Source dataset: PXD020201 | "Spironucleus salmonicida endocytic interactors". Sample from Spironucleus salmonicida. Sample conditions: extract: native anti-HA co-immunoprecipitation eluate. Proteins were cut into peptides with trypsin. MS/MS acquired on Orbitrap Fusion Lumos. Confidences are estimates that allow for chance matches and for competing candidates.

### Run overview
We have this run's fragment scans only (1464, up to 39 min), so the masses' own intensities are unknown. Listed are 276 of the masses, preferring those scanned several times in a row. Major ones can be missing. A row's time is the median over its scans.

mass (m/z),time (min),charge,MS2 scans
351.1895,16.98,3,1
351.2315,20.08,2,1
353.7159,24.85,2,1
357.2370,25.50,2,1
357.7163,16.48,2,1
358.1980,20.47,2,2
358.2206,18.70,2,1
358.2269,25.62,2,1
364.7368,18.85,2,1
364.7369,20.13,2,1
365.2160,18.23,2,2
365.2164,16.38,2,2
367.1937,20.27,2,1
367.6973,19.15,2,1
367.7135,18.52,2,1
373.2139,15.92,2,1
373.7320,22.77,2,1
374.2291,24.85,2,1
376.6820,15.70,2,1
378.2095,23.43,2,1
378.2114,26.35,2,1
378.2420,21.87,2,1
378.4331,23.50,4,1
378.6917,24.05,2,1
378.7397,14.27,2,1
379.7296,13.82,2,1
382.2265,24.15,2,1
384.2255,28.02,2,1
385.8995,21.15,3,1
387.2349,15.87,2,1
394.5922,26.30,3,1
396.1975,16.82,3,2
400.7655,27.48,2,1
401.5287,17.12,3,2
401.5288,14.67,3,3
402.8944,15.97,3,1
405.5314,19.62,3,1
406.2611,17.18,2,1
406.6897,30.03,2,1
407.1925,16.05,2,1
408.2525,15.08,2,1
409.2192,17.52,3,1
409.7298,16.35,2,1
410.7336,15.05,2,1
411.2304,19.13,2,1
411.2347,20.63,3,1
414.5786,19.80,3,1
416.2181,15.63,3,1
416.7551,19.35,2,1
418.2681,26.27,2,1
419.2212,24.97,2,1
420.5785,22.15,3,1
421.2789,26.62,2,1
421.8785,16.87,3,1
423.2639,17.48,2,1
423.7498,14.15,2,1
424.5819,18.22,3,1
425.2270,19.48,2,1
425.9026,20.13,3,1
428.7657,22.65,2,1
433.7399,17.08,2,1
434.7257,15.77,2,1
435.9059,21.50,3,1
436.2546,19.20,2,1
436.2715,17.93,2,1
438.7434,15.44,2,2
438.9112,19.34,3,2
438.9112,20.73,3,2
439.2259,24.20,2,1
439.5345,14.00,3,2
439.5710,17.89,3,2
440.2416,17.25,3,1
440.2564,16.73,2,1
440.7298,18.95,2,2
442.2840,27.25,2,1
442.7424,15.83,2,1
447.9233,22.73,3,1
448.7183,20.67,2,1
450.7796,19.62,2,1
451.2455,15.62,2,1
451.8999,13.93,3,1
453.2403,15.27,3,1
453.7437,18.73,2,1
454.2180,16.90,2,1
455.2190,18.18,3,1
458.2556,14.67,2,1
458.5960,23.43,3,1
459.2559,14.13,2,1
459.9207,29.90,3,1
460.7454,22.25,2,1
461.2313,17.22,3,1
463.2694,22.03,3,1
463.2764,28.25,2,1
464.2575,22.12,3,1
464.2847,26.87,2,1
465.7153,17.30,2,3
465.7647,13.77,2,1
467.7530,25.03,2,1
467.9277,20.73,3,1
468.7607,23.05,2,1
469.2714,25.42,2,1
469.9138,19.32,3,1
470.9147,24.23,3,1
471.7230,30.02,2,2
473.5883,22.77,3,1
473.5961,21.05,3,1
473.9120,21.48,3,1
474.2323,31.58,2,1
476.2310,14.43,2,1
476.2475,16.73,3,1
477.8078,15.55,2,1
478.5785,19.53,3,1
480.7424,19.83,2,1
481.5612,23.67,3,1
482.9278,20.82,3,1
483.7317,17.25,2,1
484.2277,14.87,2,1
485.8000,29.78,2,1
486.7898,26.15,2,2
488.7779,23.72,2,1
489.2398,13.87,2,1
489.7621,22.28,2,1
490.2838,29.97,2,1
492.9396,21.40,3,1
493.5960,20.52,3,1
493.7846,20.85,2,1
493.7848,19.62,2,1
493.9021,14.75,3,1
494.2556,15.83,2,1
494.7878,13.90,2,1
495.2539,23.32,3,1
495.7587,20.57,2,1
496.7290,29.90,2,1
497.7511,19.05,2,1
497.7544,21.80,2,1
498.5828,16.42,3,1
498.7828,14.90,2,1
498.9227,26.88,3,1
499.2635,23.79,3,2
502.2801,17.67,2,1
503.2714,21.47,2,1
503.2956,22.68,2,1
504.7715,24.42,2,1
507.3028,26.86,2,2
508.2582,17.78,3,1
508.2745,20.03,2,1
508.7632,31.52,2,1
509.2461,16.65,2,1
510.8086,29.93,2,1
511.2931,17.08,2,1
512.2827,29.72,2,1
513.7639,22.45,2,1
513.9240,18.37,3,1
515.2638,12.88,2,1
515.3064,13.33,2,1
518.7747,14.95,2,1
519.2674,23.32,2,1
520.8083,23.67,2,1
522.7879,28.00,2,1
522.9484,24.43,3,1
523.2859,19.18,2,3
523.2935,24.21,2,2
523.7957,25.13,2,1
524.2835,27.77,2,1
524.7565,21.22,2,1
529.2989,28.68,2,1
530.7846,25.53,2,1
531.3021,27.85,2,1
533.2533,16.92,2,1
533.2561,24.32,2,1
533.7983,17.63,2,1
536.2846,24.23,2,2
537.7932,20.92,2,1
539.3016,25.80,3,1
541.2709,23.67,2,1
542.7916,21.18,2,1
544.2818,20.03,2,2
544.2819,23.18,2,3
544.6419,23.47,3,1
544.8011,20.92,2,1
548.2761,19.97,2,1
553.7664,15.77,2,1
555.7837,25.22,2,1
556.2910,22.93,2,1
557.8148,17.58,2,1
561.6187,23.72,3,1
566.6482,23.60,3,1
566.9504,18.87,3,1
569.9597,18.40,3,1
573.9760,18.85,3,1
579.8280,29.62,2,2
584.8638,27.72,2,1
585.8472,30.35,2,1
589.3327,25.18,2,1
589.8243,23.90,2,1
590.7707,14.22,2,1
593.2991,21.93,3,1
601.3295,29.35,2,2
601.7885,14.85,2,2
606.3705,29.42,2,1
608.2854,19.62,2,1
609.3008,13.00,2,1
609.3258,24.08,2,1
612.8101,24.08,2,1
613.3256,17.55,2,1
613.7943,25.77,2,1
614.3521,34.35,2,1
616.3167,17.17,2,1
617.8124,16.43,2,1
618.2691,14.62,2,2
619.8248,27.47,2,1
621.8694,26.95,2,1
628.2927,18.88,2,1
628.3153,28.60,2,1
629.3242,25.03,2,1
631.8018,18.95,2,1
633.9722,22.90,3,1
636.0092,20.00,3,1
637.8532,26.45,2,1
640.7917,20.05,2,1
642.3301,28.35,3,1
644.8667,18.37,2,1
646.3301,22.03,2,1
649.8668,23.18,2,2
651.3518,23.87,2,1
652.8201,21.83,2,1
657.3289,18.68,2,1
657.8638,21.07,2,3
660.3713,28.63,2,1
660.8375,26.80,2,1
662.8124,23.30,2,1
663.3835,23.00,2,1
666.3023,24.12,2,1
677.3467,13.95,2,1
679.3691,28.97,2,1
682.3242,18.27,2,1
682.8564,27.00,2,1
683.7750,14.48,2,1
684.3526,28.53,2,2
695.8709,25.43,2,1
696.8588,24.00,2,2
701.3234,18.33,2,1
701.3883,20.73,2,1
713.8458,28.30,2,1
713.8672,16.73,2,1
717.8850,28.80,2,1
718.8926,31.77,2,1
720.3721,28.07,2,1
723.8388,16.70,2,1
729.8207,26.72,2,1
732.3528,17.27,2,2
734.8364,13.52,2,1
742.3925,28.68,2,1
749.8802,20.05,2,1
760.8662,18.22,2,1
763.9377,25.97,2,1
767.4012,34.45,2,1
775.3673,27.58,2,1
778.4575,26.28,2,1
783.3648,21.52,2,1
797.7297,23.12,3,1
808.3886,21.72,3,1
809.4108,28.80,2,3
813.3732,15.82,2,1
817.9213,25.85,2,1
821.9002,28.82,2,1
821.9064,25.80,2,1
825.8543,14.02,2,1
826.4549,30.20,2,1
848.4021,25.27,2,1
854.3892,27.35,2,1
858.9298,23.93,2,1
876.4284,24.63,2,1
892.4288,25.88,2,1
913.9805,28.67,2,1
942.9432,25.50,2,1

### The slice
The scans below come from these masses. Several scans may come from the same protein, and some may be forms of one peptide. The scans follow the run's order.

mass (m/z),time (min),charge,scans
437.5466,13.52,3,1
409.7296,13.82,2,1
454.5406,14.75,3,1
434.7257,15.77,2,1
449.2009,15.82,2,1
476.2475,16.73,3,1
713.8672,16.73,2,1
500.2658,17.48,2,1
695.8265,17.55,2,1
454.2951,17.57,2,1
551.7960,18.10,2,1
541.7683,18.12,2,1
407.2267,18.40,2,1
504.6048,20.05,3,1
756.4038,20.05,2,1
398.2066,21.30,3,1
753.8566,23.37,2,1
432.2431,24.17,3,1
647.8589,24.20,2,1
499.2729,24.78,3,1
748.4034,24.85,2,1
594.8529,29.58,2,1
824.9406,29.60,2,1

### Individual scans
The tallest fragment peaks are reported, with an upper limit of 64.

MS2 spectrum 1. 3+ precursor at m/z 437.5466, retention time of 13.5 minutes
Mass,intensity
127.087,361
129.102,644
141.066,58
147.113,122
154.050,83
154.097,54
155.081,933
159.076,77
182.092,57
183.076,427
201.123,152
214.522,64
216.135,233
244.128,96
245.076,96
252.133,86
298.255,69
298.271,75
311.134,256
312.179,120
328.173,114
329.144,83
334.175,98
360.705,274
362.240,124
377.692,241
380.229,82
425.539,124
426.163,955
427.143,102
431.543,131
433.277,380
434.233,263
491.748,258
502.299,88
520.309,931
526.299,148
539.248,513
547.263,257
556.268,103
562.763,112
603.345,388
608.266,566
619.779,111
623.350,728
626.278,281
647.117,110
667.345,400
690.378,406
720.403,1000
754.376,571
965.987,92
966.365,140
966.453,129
Best match: QAEDLSM(ox)SASKK
Match confidence: near certain, 99%
Alternatives: none
Protein: Uncharacterized protein (SS50377_16637, V6LGA9)
Interpreted peaks: y1-H2O = 129.102 | int(SA-H2O) = 141.066 | y1 = 147.113 | int(SA) = 159.076 | b2-H2O = 182.092 | b2-NH3 = 183.076 | int(LS) = 201.123 | int(SK) = 216.135 | int(ED) = 245.076 | b3-H2O = 311.134 | b3 = 329.144 | y6(2+) = 334.175 | y3 = 362.240 | y7(2+) = 377.692 | b4-H2O = 426.163 | b4-NH3 = 427.143 | parent-H2O(3+) = 431.543 | y4 = 433.277 | y8(2+) = 434.233 | y9(2+) = 491.748 | y5-H2O = 502.299 | y5 = 520.309 | b5-H2O = 539.248 | y10-H2O(2+) = 547.263 | y10(2+) = 556.268 | y6-CH4SO = 603.345 | b6-H2O = 626.278 | y6 = 667.345 | y7-CH4SO = 690.378 | y7 = 754.376

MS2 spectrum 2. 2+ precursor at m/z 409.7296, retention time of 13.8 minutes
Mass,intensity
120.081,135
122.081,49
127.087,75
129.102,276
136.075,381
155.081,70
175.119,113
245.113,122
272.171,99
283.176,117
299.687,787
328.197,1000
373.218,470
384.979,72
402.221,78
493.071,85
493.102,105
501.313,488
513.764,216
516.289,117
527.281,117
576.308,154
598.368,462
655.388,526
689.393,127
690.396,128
Best match: YGPKTPR
Match confidence: near certain, 98%
Alternatives: none
Protein: Coronin (SS50377_15869, V6LIC2)
Interpreted peaks: int(GP-CO) = 127.087 | imm Y = 136.075 | int(GP) = 155.081 | y1 = 175.119 | y2 = 272.171 | int(GPK) = 283.176 | y5(2+) = 299.687 | y6(2+) = 328.197 | y3 = 373.218 | y4 = 501.313 | y5 = 598.368 | y6 = 655.388

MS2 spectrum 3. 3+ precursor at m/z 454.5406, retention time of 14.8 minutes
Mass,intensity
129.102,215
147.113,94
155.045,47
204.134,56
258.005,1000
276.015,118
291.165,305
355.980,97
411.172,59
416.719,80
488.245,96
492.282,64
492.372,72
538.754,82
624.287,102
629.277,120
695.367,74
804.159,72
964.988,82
Best match: NGNDEHQYISGK
Match confidence: near certain, 99%
Alternatives: none
Protein: phosphopyruvate hydratase (SS50377_18523, V6LEX0)
Interpreted peaks: y1-H2O = 129.102 | y1 = 147.113 | b2-NH3 = 155.045 | y2 = 204.134 | y3 = 291.165 | y7(2+) = 416.719 | y9(2+) = 538.754 | y11(2+) = 624.287 | y6 = 695.367

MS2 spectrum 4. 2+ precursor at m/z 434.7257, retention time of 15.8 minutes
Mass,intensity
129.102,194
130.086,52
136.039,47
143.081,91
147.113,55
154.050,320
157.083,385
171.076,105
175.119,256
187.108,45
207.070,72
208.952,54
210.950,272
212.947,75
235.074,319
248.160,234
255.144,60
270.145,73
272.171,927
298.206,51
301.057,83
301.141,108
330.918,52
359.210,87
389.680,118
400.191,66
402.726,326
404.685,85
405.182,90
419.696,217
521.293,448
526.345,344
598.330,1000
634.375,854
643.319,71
Best match: SM(ox)LSSVTK
Match confidence: likely, 80%
Alternatives: none
Protein: Uncharacterized protein (SS50377_16637, V6LGA9), if the peptide is right
Interpreted peaks: y1-H2O = 129.102 | y1-NH3 = 130.086 | y1 = 147.113 | b2-CH4SO = 171.076 | b2 = 235.074 | y2 = 248.160 | parent-CH4SO(2+) = 402.726 | y5 = 521.293 | y6 = 634.375

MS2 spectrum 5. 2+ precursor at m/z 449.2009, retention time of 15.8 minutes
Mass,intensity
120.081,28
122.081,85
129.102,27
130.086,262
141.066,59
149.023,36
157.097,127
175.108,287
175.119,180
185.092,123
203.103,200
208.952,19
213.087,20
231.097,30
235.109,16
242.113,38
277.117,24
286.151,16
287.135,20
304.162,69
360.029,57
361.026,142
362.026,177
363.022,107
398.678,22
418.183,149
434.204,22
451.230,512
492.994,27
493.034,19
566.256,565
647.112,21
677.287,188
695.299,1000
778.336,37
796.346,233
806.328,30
Best match: TTEDFER
Match confidence: near certain, 99%
Alternatives: none
Protein: Uncharacterized protein (SS50377_16637, V6LGA9)
Interpreted peaks: imm F = 120.081 | a2 = 175.108 | y1 = 175.119 | b2-H2O = 185.092 | b2 = 203.103 | int(TE-H2O) = 213.087 | int(TE) = 231.097 | int(FE) = 277.117 | y2-H2O = 286.151 | y2-NH3 = 287.135 | y2 = 304.162 | y6(2+) = 398.678 | y3-NH3 = 434.204 | y3 = 451.230 | y4 = 566.256 | y5-H2O = 677.287 | y5 = 695.299 | y6-H2O = 778.336 | y6 = 796.346

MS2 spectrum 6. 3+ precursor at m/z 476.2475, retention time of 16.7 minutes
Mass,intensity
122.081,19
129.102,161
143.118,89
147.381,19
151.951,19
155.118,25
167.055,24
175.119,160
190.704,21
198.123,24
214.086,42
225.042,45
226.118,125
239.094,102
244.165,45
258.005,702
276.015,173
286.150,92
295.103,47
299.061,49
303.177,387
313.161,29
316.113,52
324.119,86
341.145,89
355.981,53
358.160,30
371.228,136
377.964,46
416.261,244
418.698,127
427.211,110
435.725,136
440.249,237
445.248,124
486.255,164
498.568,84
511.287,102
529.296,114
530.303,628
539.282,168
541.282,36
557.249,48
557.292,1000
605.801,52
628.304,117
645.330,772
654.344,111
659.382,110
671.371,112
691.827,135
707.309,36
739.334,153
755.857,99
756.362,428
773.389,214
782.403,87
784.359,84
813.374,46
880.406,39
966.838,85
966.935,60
Best match: KLEDAPQDNIQR
Match confidence: near certain, 99%
Alternatives: none
Protein: Lecithin-cholesterol acyltransferase (SS50377_15489, V6LL74)
Interpreted peaks: y1 = 175.119 | int(PQ-CO) = 198.123 | int(PQ) = 226.118 | y2-NH3 = 286.150 | y2 = 303.177 | int(EDA) = 316.113 | int(PQD) = 341.145 | int(LED) = 358.160 | b3 = 371.228 | y3 = 416.261 | y7-NH3(2+) = 427.211 | y7(2+) = 435.725 | b4 = 486.255 | a5 = 529.296 | y4 = 530.303 | b5-H2O = 539.282 | b5 = 557.292 | y5-NH3 = 628.304 | y5 = 645.330 | b6 = 654.344 | y6-NH3 = 756.362 | y6 = 773.389 | b7 = 782.403 | b8-NH3 = 880.406

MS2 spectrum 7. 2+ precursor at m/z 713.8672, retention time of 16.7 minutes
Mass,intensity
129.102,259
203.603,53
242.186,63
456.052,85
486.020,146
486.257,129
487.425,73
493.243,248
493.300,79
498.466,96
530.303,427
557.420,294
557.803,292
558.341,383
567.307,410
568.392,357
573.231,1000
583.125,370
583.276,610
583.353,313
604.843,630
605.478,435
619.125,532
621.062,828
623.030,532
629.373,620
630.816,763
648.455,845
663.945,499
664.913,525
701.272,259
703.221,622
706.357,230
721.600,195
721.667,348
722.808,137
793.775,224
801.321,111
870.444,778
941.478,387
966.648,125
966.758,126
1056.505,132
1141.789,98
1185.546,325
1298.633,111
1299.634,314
Best match: KLEDAPQDNIQR
Match confidence: very likely, 90%
Alternatives: none
Protein: Lecithin-cholesterol acyltransferase (SS50377_15489, V6LL74)
Interpreted peaks: b2 = 242.186 | b4 = 486.257 | y4 = 530.303 | y7 = 870.444 | y8 = 941.478 | y9 = 1056.505 | y10 = 1185.546 | y11 = 1298.633

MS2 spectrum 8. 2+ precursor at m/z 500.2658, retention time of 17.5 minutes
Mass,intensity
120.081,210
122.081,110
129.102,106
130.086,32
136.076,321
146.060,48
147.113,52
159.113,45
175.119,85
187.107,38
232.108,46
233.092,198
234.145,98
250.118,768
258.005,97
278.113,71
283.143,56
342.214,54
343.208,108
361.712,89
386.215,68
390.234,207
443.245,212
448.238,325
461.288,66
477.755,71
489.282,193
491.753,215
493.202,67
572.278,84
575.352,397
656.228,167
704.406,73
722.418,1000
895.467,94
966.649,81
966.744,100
Best match: NYFGKGVSK
Match confidence: near certain, 99%
Alternatives: none
Protein: phosphopyruvate hydratase (SS50377_18523, V6LEX0)
Interpreted peaks: imm F = 120.081 | y1-H2O = 129.102 | y1-NH3 = 130.086 | imm Y = 136.076 | y1 = 147.113 | y4-NH3(2+) = 187.107 | y2 = 234.145 | a2 = 250.118 | b2 = 278.113 | int(GKGV) = 342.214 | y7(2+) = 361.712 | y4 = 390.234 | y8(2+) = 443.245 | parent-NH3(2+) = 491.753 | y6 = 575.352 | y7-H2O = 704.406 | y7 = 722.418

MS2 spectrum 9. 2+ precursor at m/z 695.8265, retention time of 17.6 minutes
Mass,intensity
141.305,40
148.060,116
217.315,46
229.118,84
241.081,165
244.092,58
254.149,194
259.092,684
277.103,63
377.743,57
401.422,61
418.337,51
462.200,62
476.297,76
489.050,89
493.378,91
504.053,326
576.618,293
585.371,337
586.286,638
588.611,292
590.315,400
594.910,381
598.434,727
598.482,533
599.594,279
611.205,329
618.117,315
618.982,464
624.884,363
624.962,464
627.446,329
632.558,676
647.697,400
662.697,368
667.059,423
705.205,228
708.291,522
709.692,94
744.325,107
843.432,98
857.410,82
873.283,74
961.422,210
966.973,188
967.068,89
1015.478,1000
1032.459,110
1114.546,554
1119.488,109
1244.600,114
Best match: ASLSAARGEGDVEE
Match confidence: near certain, 99%
Alternatives: none
Protein: non-specific serine/threonine protein kinase (SS50377_10951, V6LX79)
Interpreted peaks: y1 = 148.060 | int(GEG) = 244.092 | b3-H2O = 254.149 | y2-H2O = 259.092 | y2 = 277.103 | b9 = 843.432 | y9 = 961.422 | b11 = 1015.478 | y10 = 1032.459 | b12 = 1114.546 | y11 = 1119.488

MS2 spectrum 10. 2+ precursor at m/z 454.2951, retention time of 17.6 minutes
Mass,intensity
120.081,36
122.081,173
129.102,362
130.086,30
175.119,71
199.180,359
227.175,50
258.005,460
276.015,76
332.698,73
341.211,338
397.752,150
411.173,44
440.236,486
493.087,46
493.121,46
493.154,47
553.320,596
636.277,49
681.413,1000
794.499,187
Best match: IIKIHQR
Match confidence: very likely, 90%
Alternatives: none
Protein: phosphopyruvate hydratase (SS50377_18523, V6LEX0)
Interpreted peaks: y1 = 175.119 | a2 = 199.180 | b2 = 227.175 | y5-NH3(2+) = 332.698 | y5(2+) = 341.211 | y6(2+) = 397.752 | y3 = 440.236 | y4 = 553.320 | y5 = 681.413 | y6 = 794.499

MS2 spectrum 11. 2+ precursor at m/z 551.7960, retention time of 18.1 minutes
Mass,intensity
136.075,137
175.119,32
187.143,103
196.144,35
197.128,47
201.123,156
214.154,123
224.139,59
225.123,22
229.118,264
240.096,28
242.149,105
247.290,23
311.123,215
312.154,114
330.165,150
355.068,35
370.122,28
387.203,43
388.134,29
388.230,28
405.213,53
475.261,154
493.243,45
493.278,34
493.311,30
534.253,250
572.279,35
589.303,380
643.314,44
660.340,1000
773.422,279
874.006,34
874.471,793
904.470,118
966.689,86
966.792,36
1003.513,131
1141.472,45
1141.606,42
Best match: VETIANSVNR
Match confidence: near certain, 99%
Alternatives: none
Protein: Alpha giardin (SS50377_15889, V6LKN1)
Interpreted peaks: y1 = 175.119 | a2 = 201.123 | b2 = 229.118 | b3-H2O = 312.154 | b3 = 330.165 | y3 = 388.230 | y4 = 475.261 | y5-NH3 = 572.279 | y5 = 589.303 | y6-NH3 = 643.314 | y6 = 660.340 | y7 = 773.422 | y8 = 874.471 | y9 = 1003.513

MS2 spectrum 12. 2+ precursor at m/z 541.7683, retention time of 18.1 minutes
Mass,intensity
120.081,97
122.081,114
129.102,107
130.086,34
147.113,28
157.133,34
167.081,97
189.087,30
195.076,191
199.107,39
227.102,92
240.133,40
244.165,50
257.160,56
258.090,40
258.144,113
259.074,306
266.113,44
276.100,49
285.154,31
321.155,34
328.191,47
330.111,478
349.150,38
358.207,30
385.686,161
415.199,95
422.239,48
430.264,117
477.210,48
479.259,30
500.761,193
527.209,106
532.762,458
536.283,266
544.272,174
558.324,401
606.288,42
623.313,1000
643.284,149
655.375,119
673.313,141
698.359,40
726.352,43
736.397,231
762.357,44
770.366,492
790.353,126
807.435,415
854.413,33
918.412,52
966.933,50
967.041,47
Best match: QM(ox)AISGGFQK
Match confidence: near certain, 99%
Alternatives: none
Protein: aspartate--tRNA ligase (SS50377_10899, V6M612)
Interpreted peaks: imm F = 120.081 | y1-H2O = 129.102 | y1-NH3 = 130.086 | y1 = 147.113 | y2-H2O = 257.160 | b2-H2O = 258.090 | y2-NH3 = 258.144 | b2-NH3 = 259.074 | b2 = 276.100 | b3-NH3 = 330.111 | int(SGGF) = 349.150 | y3 = 422.239 | y4 = 479.259 | parent-H2O(2+) = 532.762 | y5 = 536.283 | y6-NH3 = 606.288 | y6 = 623.313 | b7-H2O = 643.284 | y7 = 736.397 | b8-H2O = 790.353 | y8 = 807.435 | b9-H2O = 918.412

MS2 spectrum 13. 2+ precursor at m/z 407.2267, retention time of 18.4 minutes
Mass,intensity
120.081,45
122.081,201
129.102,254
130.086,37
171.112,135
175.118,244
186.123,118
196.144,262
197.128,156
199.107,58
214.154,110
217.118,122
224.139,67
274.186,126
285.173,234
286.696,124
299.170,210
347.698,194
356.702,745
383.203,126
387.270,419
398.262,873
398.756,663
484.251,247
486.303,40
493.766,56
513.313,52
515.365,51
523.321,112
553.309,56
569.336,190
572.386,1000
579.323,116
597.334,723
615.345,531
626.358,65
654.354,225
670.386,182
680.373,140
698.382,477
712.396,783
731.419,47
Best match: TPERLTP
Match confidence: very likely, 95%
Alternatives: none
Protein: aspartate--tRNA ligase (SS50377_10899, V6M612)
Interpreted peaks: a2 = 171.112 | b2 = 199.107 | y2 = 217.118 | b5(2+) = 299.170 | y6-H2O(2+) = 347.698 | y6(2+) = 356.702 | int(PER) = 383.203 | b4 = 484.251 | y4 = 486.303 | a5 = 569.336 | b5-H2O = 579.323 | b5 = 597.334 | y5 = 615.345 | a6 = 670.386 | b6-H2O = 680.373 | b6 = 698.382 | y6 = 712.396

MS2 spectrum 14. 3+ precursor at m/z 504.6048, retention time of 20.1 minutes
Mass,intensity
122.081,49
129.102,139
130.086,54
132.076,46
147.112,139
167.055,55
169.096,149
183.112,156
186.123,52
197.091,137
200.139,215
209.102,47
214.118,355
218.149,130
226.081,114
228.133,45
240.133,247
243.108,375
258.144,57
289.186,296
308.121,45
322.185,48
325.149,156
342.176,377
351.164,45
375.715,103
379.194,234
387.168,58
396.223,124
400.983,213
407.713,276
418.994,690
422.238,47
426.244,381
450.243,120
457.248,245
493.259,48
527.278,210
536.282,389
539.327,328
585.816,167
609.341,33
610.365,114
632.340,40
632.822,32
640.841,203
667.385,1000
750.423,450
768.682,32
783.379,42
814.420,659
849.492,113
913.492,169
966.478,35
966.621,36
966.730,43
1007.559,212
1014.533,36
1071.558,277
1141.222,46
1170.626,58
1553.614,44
Best match: VNQVGTVM(ox)GAIHAAK
Match confidence: near certain, 99%
Alternatives: none
Protein: phosphopyruvate hydratase (SS50377_18523, V6LEX0)
Interpreted peaks: y1-H2O = 129.102 | y1-NH3 = 130.086 | y1 = 147.112 | a2 = 186.123 | b2-NH3 = 197.091 | y2-H2O = 200.139 | int(HA) = 209.102 | b2 = 214.118 | y2 = 218.149 | int(QV) = 228.133 | int(VGT-H2O) = 240.133 | int(NQ) = 243.108 | int(VGT) = 258.144 | y3 = 289.186 | int(AIH) = 322.185 | b3-NH3 = 325.149 | b3 = 342.176 | y8-CH4SO(2+) = 375.715 | y8(2+) = 407.713 | y4 = 426.244 | y9(2+) = 457.248 | y11-H2O(2+) = 527.278 | y11(2+) = 536.282 | y5 = 539.327 | y12(2+) = 585.816 | y6 = 610.365 | y13-H2O(2+) = 640.841 | y7 = 667.385 | y8-CH4SO = 750.423 | y8 = 814.420 | y9-CH4SO = 849.492 | y9 = 913.492 | y11-CH4SO = 1007.559 | y10 = 1014.533 | y11 = 1071.558 | y12 = 1170.626

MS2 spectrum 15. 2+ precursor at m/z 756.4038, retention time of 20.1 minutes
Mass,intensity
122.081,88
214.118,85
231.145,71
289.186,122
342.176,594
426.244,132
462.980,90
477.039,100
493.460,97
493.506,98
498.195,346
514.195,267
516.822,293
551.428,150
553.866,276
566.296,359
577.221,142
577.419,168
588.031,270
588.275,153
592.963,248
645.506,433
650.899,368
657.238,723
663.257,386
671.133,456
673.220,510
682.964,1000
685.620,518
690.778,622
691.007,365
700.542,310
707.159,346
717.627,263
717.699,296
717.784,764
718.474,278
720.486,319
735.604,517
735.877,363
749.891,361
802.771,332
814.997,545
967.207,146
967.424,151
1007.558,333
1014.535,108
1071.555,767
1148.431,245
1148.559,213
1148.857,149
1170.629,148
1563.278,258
Same neutral mass as scan 14, at another charge and at about the same time. Recurring here: scan 14's b2, b3, y3, y4, y10, y11 and y12.
Best match: VNQVGTVM(ox)GAIHAAK
Match confidence: very likely, 90%
Alternatives: none
Protein: phosphopyruvate hydratase (SS50377_18523, V6LEX0)
Interpreted peaks: b2 = 214.118 | y3 = 289.186 | b3 = 342.176 | y4 = 426.244 | y11-CH4SO = 1007.558 | y10 = 1014.535 | y11 = 1071.555 | y12 = 1170.629

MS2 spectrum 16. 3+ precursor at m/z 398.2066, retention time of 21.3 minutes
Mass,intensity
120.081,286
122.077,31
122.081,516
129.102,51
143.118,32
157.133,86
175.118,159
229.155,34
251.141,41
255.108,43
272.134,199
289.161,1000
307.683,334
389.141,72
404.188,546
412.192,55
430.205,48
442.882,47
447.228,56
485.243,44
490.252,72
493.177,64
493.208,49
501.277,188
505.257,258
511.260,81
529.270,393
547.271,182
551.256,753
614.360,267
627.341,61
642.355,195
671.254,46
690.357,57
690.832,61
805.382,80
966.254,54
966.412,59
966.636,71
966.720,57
Best match: VGRDTLFDNR
Match confidence: near certain, 99%
Alternatives: none
Protein: aspartate--tRNA ligase (SS50377_10899, V6M612)
Interpreted peaks: imm F = 120.081 | a2 = 129.102 | y1 = 175.118 | y2-NH3 = 272.134 | y2 = 289.161 | y3 = 404.188 | int(GRDT) = 430.205 | a5 = 501.277 | b5-H2O = 511.260 | b5 = 529.270 | y9(2+) = 547.271 | y4 = 551.256 | a6 = 614.360 | b6 = 642.355

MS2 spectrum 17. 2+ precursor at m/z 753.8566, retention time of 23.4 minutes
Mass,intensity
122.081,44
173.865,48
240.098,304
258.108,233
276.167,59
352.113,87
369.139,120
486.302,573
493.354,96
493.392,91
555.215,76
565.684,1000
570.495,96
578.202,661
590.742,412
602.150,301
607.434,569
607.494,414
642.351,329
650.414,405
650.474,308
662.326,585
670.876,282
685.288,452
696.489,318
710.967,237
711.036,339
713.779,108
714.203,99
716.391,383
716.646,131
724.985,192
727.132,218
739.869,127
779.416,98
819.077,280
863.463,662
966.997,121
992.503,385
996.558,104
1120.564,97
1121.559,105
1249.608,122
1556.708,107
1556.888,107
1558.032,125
Best match: EQEQEFTEPLTR
Match confidence: near certain, 99%
Alternatives: none
Protein: Alpha giardin (SS50377_15889, V6LKN1)
Interpreted peaks: b2-H2O = 240.098 | b2 = 258.108 | y2 = 276.167 | b3-H2O = 369.139 | y4 = 486.302 | y6 = 716.391 | y7 = 863.463 | y8 = 992.503 | y9 = 1120.564 | y9+i = 1121.559 | y10 = 1249.608

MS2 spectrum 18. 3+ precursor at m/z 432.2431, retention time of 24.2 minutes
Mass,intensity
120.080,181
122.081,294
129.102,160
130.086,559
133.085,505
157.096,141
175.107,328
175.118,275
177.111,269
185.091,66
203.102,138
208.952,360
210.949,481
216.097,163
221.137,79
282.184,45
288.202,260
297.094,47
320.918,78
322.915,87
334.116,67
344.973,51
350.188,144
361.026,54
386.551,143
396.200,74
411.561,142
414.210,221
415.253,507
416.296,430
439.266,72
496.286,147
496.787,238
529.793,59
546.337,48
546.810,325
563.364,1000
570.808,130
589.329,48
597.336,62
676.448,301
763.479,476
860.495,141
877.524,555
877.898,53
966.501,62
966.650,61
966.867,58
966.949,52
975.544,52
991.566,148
Best match: TTTNNSIFKIR
Match confidence: near certain, 99%
Alternatives: none
Protein: aspartate--tRNA ligase (SS50377_10899, V6M612)
Interpreted peaks: imm F = 120.080 | a2 = 175.107 | y1 = 175.118 | b2-H2O = 185.091 | b2 = 203.102 | int(TN) = 216.097 | y4(2+) = 282.184 | y2 = 288.202 | y3 = 416.296 | y7(2+) = 439.266 | y8(2+) = 496.286 | y4-NH3 = 546.337 | y9(2+) = 546.810 | y4 = 563.364 | y10(2+) = 597.336 | y5 = 676.448 | y6 = 763.479 | y7-NH3 = 860.495 | y7 = 877.524 | y8 = 991.566

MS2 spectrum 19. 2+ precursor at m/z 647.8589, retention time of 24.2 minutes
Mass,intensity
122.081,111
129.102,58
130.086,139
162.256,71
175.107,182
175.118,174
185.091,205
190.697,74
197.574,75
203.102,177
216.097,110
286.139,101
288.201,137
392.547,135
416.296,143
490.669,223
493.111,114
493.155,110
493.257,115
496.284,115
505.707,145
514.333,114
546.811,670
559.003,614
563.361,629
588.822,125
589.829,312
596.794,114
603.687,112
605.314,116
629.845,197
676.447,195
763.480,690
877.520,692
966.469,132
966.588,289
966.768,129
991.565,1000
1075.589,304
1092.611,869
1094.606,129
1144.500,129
Same neutral mass as scan 18, at another charge and at about the same time. Recurring here: scan 18's y3, y4, y5, y6, y7, y8, y8(2+) and y9(2+).
Best match: TTTNNSIFKIR
Match confidence: near certain, 99%
Alternatives: none
Protein: aspartate--tRNA ligase (SS50377_10899, V6M612)
Interpreted peaks: a2 = 175.107 | y1 = 175.118 | b2-H2O = 185.091 | b2 = 203.102 | int(TN) = 216.097 | b3-H2O = 286.139 | y2 = 288.201 | y3 = 416.296 | y8(2+) = 496.284 | y9(2+) = 546.811 | y4 = 563.361 | y10-NH3(2+) = 588.822 | y5 = 676.447 | y6 = 763.480 | y7 = 877.520 | y8 = 991.565 | y9-NH3 = 1075.589 | y9 = 1092.611

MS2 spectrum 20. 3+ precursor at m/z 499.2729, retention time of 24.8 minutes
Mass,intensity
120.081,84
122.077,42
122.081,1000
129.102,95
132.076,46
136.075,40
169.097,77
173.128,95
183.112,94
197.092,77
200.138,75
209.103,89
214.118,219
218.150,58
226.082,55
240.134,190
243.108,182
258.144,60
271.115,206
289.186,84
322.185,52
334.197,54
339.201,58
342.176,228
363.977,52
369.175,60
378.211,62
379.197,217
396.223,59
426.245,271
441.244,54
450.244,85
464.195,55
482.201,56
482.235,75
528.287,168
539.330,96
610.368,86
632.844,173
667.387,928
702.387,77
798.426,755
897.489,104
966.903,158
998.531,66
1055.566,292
Compared with scan 14, this peptide measures about 16.00 Da lighter. Shared peaks include that scan's b2, b3, y2, y3, y4, y5, y6 and y7. Shifted by that mass, divided by the ion's charge: scan 14's y8 to 798.426, y9 to 897.489, y11 to 1055.566, y11(2+) to 528.287.
Best match: VNQVGTVMGAIHAAK
Match confidence: near certain, 99%
Alternatives: none
Protein: phosphopyruvate hydratase (SS50377_18523, V6LEX0)
Interpreted peaks: y1-H2O = 129.102 | b2-NH3 = 197.092 | y2-H2O = 200.138 | int(HA) = 209.103 | b2 = 214.118 | y2 = 218.150 | int(VGT-H2O) = 240.134 | int(NQ) = 243.108 | int(VGT) = 258.144 | y3 = 289.186 | int(AIH) = 322.185 | y7(2+) = 334.197 | b3 = 342.176 | y4 = 426.245 | b4 = 441.244 | y11(2+) = 528.287 | y5 = 539.330 | y6 = 610.368 | y13-H2O(2+) = 632.844 | y7 = 667.387 | y8 = 798.426 | y9 = 897.489 | y11 = 1055.566

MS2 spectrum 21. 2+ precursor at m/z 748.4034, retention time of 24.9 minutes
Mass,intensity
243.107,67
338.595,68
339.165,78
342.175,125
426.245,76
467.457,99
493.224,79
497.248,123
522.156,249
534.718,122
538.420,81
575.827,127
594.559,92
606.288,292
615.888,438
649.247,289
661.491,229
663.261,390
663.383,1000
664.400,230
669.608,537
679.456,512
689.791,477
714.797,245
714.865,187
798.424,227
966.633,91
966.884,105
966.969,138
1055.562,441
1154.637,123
Same neutral mass as scan 20, at another charge and at about the same time. The peaks in common include scan 20's b3, y4, y8 and y11.
Best match: VNQVGTVMGAIHAAK
Match confidence: very likely, 90%
Alternatives: none
Protein: phosphopyruvate hydratase (SS50377_18523, V6LEX0)
Interpreted peaks: b3 = 342.175 | y4 = 426.245 | y8 = 798.424 | y11 = 1055.562 | y12 = 1154.637

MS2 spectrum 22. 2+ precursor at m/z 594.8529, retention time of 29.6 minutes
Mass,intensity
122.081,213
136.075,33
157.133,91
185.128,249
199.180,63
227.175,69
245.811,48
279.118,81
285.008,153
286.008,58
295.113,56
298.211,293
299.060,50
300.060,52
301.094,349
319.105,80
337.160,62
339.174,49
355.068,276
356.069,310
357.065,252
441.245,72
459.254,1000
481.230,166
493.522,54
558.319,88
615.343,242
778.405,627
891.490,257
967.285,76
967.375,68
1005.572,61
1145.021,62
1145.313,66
Best match: AILLYGVPGTGK
Match confidence: near certain, 99%
Alternatives: none
Protein: Topoisomerase II (SS50377_14299, V6LM12)
Interpreted peaks: imm Y = 136.075 | a2 = 157.133 | b2 = 185.128 | int(IL-CO) = 199.180 | int(IL) = 227.175 | b3 = 298.211 | y5-H2O = 441.245 | y5 = 459.254 | y6 = 558.319 | y7 = 615.343 | y8 = 778.405 | y9 = 891.490

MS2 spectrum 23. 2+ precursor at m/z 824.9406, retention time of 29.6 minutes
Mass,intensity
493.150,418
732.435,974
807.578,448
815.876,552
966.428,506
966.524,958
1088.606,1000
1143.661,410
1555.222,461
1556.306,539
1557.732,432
Best match: VSQM(ox)VIQDPTLFVR
Match confidence: toss-up, 60%
Alternatives: none
Protein: Stress-induced protein sti1 (SS50377_16779, V6LGQ7), if the peptide is right
Interpreted peaks: y6 = 732.435 | y9 = 1088.606

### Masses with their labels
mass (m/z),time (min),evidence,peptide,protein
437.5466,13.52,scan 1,QAEDLSM(ox)SASKK,Uncharacterized protein (V6LGA9)
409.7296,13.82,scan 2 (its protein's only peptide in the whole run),YGPKTPR,Coronin (V6LIC2) (rests on one peptide)
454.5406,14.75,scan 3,NGNDEHQYISGK,phosphopyruvate hydratase (V6LEX0)
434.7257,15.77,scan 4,SM(ox)LSSVTK (uncertain),"Uncharacterized protein (V6LGA9), if the peptide is right"
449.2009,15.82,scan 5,TTEDFER,Uncharacterized protein (V6LGA9)
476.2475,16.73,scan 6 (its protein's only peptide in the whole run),KLEDAPQDNIQR,Lecithin-cholesterol acyltransferase (V6LL74) (rests on one peptide)
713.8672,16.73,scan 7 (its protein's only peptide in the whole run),KLEDAPQDNIQR,Lecithin-cholesterol acyltransferase (V6LL74) (rests on one peptide)
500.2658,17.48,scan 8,NYFGKGVSK,phosphopyruvate hydratase (V6LEX0)
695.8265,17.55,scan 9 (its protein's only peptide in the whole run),ASLSAARGEGDVEE,non-specific serine/threonine protein kinase (V6LX79) (rests on one peptide)
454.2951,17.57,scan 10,IIKIHQR,phosphopyruvate hydratase (V6LEX0)
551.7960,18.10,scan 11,VETIANSVNR,Alpha giardin (V6LKN1)
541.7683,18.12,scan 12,QM(ox)AISGGFQK,aspartate--tRNA ligase (V6M612)
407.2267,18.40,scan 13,TPERLTP,aspartate--tRNA ligase (V6M612)
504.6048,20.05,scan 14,VNQVGTVM(ox)GAIHAAK,phosphopyruvate hydratase (V6LEX0)
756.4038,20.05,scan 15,VNQVGTVM(ox)GAIHAAK,phosphopyruvate hydratase (V6LEX0)
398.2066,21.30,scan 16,VGRDTLFDNR,aspartate--tRNA ligase (V6M612)
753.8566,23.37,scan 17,EQEQEFTEPLTR,Alpha giardin (V6LKN1)
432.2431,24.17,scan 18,TTTNNSIFKIR,aspartate--tRNA ligase (V6M612)
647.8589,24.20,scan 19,TTTNNSIFKIR,aspartate--tRNA ligase (V6M612)
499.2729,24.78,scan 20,VNQVGTVMGAIHAAK,phosphopyruvate hydratase (V6LEX0)
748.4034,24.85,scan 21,VNQVGTVMGAIHAAK,phosphopyruvate hydratase (V6LEX0)
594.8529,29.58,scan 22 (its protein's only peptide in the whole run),AILLYGVPGTGK,Topoisomerase II (V6LM12) (rests on one peptide)
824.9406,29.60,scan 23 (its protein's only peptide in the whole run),VSQM(ox)VIQDPTLFVR (uncertain),"Stress-induced protein sti1 (V6LGQ7), if the peptide is right (rests on one peptide)"

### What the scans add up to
- Scans 1 and 5: 2 peptides of Uncharacterized protein (SS50377_16637, V6LGA9). These scans cover residues 233-239 and 420-431 of its 431 residues. Scan 4 may belong here too.
- Scans 3, 8, 10, 14, 15, 20 and 21: 4 peptides of phosphopyruvate hydratase (SS50377_18523, V6LEX0). These scans cover residues 4-10, 57-65, 266-277 and 352-366 of its 435 residues.
- Scans 11 and 17: 2 peptides of Alpha giardin (SS50377_15889, V6LKN1). These scans cover residues 95-104 and 161-172 of its 465 residues.
- Scans 12, 13, 16, 18 and 19: 4 peptides of aspartate--tRNA ligase (SS50377_10899, V6M612). These scans cover residues 188-197, 203-213, 269-278 and 512-518 of its 518 residues.